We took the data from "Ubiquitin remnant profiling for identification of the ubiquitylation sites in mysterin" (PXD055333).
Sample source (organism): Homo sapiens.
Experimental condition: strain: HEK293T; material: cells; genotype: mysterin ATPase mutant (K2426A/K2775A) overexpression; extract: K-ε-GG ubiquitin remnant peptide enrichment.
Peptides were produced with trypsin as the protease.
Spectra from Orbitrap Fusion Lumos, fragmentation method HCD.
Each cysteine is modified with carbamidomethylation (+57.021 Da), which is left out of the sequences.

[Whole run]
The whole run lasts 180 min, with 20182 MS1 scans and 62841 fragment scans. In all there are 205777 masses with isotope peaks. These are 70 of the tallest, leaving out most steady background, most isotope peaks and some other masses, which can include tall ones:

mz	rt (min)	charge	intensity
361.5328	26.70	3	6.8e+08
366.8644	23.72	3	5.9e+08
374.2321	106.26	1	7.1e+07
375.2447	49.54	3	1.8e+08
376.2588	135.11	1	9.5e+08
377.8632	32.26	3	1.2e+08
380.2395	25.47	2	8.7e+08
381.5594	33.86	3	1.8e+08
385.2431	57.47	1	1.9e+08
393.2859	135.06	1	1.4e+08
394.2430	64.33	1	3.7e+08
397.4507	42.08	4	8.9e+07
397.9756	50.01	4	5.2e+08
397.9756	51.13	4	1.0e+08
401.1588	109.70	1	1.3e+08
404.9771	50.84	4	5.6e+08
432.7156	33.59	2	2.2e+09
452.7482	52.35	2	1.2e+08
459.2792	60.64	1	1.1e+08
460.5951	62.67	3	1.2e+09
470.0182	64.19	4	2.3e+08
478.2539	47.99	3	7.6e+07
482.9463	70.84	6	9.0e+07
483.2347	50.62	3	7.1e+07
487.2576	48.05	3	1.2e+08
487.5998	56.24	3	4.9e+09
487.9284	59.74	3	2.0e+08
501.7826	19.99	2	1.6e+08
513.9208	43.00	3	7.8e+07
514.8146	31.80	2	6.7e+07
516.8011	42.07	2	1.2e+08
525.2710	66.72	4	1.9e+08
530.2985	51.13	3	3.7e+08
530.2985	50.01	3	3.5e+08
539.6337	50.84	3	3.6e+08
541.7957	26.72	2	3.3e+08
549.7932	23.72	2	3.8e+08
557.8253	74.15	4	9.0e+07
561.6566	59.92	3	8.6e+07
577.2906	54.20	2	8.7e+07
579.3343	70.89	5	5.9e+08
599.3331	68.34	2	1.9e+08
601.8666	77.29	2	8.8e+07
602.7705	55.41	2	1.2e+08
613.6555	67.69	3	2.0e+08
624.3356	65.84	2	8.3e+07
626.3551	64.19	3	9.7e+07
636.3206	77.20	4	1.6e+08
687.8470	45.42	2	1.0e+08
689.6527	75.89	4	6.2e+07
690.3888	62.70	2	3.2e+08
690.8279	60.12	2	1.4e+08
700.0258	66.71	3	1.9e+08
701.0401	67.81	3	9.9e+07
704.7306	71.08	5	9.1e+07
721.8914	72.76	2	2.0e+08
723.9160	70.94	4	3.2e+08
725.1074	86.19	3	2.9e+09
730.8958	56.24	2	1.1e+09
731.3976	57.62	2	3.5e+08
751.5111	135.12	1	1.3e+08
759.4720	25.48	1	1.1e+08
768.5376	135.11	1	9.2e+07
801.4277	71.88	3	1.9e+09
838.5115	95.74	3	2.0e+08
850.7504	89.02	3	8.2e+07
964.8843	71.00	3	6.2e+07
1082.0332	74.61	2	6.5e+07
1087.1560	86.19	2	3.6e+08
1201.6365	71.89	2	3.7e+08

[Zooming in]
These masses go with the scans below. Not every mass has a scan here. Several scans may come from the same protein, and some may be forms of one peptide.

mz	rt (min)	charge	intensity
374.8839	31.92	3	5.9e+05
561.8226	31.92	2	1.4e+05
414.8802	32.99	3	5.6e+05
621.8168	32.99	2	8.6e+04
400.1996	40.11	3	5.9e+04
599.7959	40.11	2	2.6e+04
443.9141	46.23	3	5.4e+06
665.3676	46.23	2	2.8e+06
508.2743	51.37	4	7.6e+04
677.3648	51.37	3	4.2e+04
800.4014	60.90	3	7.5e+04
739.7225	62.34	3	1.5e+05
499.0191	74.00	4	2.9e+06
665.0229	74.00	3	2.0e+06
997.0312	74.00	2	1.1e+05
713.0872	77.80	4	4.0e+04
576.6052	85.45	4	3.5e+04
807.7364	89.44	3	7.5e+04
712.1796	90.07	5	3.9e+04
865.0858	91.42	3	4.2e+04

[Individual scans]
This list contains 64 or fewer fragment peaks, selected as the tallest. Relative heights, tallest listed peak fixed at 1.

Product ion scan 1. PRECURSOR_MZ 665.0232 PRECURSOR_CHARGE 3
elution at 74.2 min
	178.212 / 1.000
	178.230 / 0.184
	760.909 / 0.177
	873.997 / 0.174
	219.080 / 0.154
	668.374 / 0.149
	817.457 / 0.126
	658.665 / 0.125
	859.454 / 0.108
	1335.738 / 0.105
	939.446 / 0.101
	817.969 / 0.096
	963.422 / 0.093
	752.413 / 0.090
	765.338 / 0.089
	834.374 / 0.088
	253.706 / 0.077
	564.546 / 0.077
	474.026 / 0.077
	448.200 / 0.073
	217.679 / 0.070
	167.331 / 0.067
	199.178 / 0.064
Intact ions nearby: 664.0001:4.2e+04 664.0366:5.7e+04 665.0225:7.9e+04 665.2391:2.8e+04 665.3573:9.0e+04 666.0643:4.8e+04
First choice: DMLLANPHELSLLK(gg)ER - 0.90
Assignments: 1335.738 y10, 668.374 y10 2+, 760.909 y12 2+, 817.457 y13 2+, 873.997 y14 2+, 219.080 a2

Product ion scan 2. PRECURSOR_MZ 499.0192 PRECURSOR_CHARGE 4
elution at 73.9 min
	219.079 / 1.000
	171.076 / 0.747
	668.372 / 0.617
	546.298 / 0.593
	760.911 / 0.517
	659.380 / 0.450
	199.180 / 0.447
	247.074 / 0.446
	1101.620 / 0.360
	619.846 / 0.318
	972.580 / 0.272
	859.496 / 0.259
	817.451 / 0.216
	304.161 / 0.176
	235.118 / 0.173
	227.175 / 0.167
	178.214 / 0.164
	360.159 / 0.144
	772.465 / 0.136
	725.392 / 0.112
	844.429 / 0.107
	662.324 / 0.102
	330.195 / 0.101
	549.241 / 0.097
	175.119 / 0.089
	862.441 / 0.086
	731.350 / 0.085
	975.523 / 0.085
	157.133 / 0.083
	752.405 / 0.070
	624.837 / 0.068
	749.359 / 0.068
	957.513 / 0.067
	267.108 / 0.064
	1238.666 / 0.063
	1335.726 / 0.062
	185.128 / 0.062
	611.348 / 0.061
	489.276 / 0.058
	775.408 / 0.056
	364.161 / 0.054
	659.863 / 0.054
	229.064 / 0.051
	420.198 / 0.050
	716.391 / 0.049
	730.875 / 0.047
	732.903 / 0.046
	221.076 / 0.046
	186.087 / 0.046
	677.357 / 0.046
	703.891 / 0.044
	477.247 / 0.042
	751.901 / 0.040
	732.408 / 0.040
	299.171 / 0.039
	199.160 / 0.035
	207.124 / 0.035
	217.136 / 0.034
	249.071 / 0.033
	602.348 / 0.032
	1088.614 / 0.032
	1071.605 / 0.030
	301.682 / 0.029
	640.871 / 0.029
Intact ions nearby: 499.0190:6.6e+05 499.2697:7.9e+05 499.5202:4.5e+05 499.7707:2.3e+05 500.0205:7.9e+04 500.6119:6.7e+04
The same neutral mass as scan 1, in a different charge state and at about the same time. Recurring here: scan 1's y10, y10 2+, y12 2+ and y13 2+.
First choice: DMLLANPHELSLLK(gg)ER - 0.99
Assignments: 175.119 y1, 304.161 y2, 546.298 y3, 659.380 y4, 330.195 y4 2+, 772.465 y5, 859.496 y6, 972.580 y7, 1101.620 y8, 619.846 y9 2+, 1335.726 y10, 668.372 y10 2+, 725.392 y11 2+, 760.911 y12 2+, 817.451 y13 2+, 247.074 b2, 360.159 b3, 659.863 y10-NH3 2+, 716.391 y11-H2O 2+, 751.901 y12-H2O 2+, 752.405 y12-NH3 2+, 229.064 b2-H2O, 219.079 a2, 157.133 int(LA-CO), 185.128 int(LA), 186.087 int(AN), 199.180 int(LL-CO), 207.124 int(PH-CO), 227.175 int(LL), 235.118 int(PH), 267.108 int(HE), 299.171 int(LAN), 364.161 int(PHE), 420.198 int(ANPH), 477.247 int(PHEL), 677.357 int(PHELSL)

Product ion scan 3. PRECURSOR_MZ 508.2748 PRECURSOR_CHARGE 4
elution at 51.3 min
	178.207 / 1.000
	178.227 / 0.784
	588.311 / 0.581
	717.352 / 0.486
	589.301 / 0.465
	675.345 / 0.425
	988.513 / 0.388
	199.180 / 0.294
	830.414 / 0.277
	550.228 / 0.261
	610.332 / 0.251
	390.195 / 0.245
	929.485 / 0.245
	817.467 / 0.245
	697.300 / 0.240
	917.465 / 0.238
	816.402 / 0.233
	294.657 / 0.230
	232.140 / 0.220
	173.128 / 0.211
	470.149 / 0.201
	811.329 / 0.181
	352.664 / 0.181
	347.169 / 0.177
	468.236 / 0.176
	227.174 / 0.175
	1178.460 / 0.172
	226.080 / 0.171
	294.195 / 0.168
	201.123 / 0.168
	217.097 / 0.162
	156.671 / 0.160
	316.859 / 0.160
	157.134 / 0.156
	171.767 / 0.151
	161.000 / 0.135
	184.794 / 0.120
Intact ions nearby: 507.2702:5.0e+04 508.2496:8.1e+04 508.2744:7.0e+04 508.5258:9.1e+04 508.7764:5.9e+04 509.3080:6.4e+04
First choice: LPANHAPDILAK(gg)SPQSTR - 0.90
Assignments: 588.311 y5, 294.657 y5 2+, 675.345 y6, 917.465 y7, 988.513 y8, 816.402 b8, 929.485 b9

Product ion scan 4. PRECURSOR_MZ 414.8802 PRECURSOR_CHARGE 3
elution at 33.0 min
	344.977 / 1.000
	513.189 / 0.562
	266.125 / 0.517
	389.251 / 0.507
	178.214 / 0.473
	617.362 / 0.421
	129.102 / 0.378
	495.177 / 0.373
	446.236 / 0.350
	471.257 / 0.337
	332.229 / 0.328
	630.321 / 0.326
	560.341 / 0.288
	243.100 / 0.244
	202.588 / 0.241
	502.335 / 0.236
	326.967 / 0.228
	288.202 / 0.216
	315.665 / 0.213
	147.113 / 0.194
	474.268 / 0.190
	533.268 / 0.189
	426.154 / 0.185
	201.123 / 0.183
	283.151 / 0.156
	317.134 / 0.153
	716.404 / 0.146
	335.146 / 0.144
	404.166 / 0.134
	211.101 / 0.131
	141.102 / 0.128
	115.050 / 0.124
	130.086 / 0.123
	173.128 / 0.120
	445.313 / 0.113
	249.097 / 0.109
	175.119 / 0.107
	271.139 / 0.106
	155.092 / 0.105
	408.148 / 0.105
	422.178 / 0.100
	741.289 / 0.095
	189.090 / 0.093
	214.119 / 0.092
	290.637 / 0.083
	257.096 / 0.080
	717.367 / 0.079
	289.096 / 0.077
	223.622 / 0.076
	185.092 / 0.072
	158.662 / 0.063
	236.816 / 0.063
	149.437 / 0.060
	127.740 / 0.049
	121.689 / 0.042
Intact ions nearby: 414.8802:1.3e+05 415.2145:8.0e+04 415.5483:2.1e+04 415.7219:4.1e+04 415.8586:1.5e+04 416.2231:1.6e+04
First choice: HQCSIDLK(gg)K - 0.99
Assignments: 147.113 y1, 389.251 y2, 502.335 y3, 617.362 y4, 266.125 b2, 426.154 b3, 513.189 b4, 257.096 b4 2+, 741.289 b6, 129.102 y1-H2O, 130.086 y1-NH3, 249.097 b2-NH3, 408.148 b3-H2O, 495.177 b4-H2O, 471.257 int(DLK(gg))

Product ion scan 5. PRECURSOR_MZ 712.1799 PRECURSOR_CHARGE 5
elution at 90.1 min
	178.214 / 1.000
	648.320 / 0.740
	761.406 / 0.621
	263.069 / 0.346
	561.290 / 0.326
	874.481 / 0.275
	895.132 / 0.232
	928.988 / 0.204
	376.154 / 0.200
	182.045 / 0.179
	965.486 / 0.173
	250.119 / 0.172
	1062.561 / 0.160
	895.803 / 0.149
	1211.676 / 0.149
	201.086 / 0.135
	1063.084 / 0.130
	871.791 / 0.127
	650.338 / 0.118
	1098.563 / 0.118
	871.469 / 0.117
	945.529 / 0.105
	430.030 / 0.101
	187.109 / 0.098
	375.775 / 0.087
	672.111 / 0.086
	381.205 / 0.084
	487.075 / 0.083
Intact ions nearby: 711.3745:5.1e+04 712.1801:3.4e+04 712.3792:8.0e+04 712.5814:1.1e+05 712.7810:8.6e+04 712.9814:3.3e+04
First choice: DM(ox)LLANPHELSLLK(gg)ERNPPLAEALLSGDLEK - 0.60
Assignments: 561.290 y5, 648.320 y6, 761.406 y7, 381.205 y7 2+, 874.481 y8, 945.529 y9, 263.069 b2, 376.154 b3, 871.469 b22 3+, 895.132 b23 3+, 201.086 int(AE)

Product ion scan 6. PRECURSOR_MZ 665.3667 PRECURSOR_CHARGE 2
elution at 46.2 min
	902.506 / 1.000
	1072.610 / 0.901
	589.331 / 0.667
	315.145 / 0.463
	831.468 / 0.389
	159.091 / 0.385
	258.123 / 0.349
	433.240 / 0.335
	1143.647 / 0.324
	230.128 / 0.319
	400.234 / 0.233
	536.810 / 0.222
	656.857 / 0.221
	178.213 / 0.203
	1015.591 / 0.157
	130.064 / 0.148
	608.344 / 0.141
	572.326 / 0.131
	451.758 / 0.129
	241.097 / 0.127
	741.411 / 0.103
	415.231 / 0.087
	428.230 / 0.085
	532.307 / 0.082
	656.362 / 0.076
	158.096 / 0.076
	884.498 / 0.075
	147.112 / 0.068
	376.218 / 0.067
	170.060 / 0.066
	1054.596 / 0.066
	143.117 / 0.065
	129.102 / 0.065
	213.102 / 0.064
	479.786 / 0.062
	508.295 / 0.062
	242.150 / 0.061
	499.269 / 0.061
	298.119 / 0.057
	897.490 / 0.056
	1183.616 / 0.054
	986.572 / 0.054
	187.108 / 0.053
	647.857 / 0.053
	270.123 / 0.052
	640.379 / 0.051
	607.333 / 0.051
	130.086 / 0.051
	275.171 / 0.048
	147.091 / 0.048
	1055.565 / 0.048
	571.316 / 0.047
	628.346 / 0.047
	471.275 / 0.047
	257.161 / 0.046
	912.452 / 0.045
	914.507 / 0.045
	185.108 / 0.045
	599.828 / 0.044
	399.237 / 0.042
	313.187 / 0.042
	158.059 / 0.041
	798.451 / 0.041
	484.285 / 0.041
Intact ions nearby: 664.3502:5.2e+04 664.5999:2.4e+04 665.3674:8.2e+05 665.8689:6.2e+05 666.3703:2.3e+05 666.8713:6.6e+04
First choice: WAGIAK(gg)GVGTQK - 0.99
Assignments: 147.112 y1, 275.171 y2, 376.218 y3, 433.240 y4, 532.307 y5, 589.331 y6, 831.468 y7, 902.506 y8, 451.758 y8 2+, 1015.591 y9, 508.295 y9 2+, 1072.610 y10, 536.810 y10 2+, 1143.647 y11, 572.326 y11 2+, 258.123 b2, 315.145 b3, 428.230 b4, 499.269 b5, 741.411 b6, 897.490 b8, 1055.565 b10, 1183.616 b11, 129.102 y1-H2O, 130.086 y1-NH3, 257.161 y2-H2O, 415.231 y4-H2O, 571.316 y6-H2O, 884.498 y8-H2O, 1054.596 y10-H2O, 230.128 a2, 400.234 a4, 471.275 a5, 656.362 prec-H2O 2+, 656.857 prec-NH3 2+, 242.150 int(AGI), 313.187 int(AGIA), 399.237 int(K(gg)GV), 484.285 int(GIAK(gg)), 159.091 Imm-W

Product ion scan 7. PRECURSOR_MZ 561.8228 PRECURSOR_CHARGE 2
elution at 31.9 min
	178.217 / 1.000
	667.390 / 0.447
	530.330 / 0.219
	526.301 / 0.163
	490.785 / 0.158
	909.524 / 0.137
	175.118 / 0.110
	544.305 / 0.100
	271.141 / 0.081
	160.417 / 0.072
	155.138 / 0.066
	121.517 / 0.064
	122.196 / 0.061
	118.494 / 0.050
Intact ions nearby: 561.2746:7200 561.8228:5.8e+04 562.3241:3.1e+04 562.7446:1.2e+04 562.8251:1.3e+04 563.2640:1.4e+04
First choice: AAAK(gg)HLIER - 0.99
Assignments: 175.118 y1, 530.330 y4, 667.390 y5, 909.524 y6, 490.785 y7 2+, 526.301 y8 2+

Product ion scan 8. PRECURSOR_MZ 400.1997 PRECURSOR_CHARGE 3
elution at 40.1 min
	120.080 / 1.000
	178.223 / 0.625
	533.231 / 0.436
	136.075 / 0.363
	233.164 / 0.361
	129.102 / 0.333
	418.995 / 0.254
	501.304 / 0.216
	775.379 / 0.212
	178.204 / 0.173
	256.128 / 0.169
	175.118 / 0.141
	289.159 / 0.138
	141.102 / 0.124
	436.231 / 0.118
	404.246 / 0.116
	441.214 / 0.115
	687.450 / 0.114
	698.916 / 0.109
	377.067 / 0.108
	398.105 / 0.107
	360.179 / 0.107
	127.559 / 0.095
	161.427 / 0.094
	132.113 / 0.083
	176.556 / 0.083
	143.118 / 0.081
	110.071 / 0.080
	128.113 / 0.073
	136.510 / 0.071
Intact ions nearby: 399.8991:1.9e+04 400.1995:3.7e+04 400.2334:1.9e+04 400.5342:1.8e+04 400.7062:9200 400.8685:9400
First choice: FLYK(gg)DENR - 0.95
Assignments: 175.118 y1, 289.159 y2, 533.231 y4, 775.379 y5, 233.164 a2, 120.080 Imm-F, 136.075 Imm-Y

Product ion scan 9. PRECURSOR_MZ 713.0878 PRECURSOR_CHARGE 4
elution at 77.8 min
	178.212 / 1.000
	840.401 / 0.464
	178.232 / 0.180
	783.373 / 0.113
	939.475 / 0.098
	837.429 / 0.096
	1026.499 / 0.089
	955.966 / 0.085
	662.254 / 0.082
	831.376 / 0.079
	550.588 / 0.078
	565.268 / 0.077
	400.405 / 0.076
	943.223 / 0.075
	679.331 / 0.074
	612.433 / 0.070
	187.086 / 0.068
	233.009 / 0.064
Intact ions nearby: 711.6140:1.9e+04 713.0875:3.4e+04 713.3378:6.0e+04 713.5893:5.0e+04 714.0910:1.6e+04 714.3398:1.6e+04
First choice: GDHSHLFDSK(gg)DPPIYSVGAFENFR - 0.60
Assignments: 565.268 y4, 783.373 y6, 840.401 y7, 939.475 y8, 1026.499 y9

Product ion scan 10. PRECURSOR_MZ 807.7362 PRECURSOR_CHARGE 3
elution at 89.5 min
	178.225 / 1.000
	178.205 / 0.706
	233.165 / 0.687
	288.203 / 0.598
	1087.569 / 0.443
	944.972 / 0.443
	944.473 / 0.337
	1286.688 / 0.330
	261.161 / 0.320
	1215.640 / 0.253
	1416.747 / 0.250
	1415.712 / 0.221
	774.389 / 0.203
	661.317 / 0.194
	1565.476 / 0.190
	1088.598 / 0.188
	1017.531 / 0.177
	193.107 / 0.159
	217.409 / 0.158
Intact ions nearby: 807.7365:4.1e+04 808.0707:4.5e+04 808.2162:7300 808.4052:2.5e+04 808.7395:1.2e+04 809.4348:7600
First choice: LFSADPFDLEAQAK(gg)IEEDIR - 0.90
Assignments: 288.203 y2, 661.317 y5, 774.389 y6, 1087.569 y8, 1215.640 y9, 1286.688 y10, 1415.712 y11, 944.473 y15 2+, 261.161 b2, 233.165 a2, 944.972 y15 2+ isotope

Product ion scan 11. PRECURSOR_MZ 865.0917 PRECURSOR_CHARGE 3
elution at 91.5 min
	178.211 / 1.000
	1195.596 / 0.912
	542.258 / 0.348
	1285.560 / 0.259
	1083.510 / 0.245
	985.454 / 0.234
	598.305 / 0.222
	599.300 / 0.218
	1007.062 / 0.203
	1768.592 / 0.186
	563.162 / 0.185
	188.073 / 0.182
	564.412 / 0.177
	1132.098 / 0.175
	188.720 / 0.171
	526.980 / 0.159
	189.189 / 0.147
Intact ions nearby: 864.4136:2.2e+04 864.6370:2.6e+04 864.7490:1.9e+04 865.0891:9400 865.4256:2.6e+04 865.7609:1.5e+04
First choice: NLHSPEYLEMALPLFCK(gg)AMSK - 0.50; alternatively NLHSPEYLEMALPLFCKAMSK(gg) - 0.10
Too few site-determining ions to place the modification firmly.
Assignments under the best match: 985.454 y7, 1195.596 y9, 598.305 y9 2+, 1083.510 b9, 542.258 b9 2+

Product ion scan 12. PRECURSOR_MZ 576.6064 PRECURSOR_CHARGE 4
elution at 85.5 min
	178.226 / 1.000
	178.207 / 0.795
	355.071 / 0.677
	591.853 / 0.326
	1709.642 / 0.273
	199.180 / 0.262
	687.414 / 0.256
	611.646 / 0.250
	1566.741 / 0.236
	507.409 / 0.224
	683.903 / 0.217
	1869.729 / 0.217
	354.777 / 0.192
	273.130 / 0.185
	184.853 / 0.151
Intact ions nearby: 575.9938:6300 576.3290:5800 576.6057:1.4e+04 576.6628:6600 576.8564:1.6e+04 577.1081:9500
First choice: LLQLLNK(gg)ALPCITRPVVLK - 0.60
Assignments: 591.853 y10 2+, 683.903 y12 2+, 199.180 a2

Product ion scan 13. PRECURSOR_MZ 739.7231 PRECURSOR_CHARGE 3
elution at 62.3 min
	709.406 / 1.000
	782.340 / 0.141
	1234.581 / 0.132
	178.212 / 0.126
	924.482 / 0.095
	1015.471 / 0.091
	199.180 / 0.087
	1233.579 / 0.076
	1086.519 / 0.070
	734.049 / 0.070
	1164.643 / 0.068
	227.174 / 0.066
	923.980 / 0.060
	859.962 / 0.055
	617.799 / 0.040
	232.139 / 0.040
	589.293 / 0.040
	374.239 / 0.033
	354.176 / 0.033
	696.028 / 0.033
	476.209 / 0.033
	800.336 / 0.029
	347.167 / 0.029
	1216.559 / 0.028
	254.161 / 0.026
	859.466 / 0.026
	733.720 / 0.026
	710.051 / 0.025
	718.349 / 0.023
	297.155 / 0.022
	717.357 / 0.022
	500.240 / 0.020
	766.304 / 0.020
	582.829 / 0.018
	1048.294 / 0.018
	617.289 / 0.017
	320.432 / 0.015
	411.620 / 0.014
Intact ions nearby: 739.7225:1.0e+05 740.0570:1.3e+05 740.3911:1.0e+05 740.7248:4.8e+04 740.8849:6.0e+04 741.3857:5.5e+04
First choice: QK(gg)ENADPRPPVQFPNLPR - 0.60
Assignments: 1164.643 y10, 582.829 y10 2+, 709.406 y12 2+, 859.466 y15 2+, 923.980 y16 2+, 500.240 b3, 254.161 y2-H2O, 354.176 b2-NH3, 782.340 b6-H2O, 733.720 prec-H2O 3+, 734.049 prec-NH3 3+, 924.482 y16 2+ isotope

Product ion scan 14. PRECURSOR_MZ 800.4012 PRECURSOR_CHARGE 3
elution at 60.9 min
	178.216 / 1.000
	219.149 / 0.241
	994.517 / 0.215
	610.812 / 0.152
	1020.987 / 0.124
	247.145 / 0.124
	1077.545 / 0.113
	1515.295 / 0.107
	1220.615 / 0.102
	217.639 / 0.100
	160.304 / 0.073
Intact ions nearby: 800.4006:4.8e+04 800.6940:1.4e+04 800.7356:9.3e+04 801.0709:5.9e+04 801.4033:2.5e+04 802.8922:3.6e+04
First choice: FVLK(gg)NYGENPEAYNEELKK - 0.60
Assignments: 994.517 y8, 1220.615 y10, 610.812 y10 2+, 247.145 b2, 219.149 a2

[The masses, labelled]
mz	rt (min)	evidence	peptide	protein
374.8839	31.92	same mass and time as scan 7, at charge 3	AAAK(gg)HLIER	UBE3A
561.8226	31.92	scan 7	AAAK(gg)HLIER	UBE3A
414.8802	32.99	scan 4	HQCSIDLK(gg)K	DDI2 (or a close relative)
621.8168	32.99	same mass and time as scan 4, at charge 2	HQCSIDLK(gg)K	DDI2 (or a close relative)
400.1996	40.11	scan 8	FLYK(gg)DENR	RBM12B
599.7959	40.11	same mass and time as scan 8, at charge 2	FLYK(gg)DENR	RBM12B
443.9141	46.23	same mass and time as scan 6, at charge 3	WAGIAK(gg)GVGTQK	DDI2
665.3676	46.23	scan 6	WAGIAK(gg)GVGTQK	DDI2
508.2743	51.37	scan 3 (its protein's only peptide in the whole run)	LPANHAPDILAK(gg)SPQSTR	ATP7B (rests on one peptide)
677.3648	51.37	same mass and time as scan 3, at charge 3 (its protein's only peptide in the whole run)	LPANHAPDILAK(gg)SPQSTR	ATP7B (rests on one peptide)
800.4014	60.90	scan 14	FVLK(gg)NYGENPEAYNEELKK (uncertain)	PTPN23, if the peptide is right
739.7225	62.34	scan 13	QK(gg)ENADPRPPVQFPNLPR (uncertain)	DDI2, if the peptide is right
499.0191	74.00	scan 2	DMLLANPHELSLLK(gg)ER	DDI2
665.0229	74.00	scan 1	DMLLANPHELSLLK(gg)ER	DDI2
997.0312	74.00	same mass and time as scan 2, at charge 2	DMLLANPHELSLLK(gg)ER	DDI2
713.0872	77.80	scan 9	GDHSHLFDSK(gg)DPPIYSVGAFENFR (uncertain)	RBM12B, if the peptide is right
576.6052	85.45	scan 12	LLQLLNK(gg)ALPCITRPVVLK (uncertain)	PLCXD1, if the peptide is right
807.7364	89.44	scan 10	LFSADPFDLEAQAK(gg)IEEDIR	DDI2
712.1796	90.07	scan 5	DM(ox)LLANPHELSLLK(gg)ERNPPLAEALLSGDLEK (uncertain)	DDI2, if the peptide is right
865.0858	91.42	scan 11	NLHSPEYLEMALPLFCK(gg)AMSK (uncertain)	UBE3A, if the peptide is right

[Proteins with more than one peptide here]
- Scans 1, 2, 4, 6 and 10: 4 peptides of Protein DDI1 homolog 2 (DDI2, Q5TDH0). These scans cover residues 140-155, 192-211, 278-289 and 330-338 of its 399 residues. 1 of the peptides could also come from a close relative. Scans 5 and 13 may belong here too.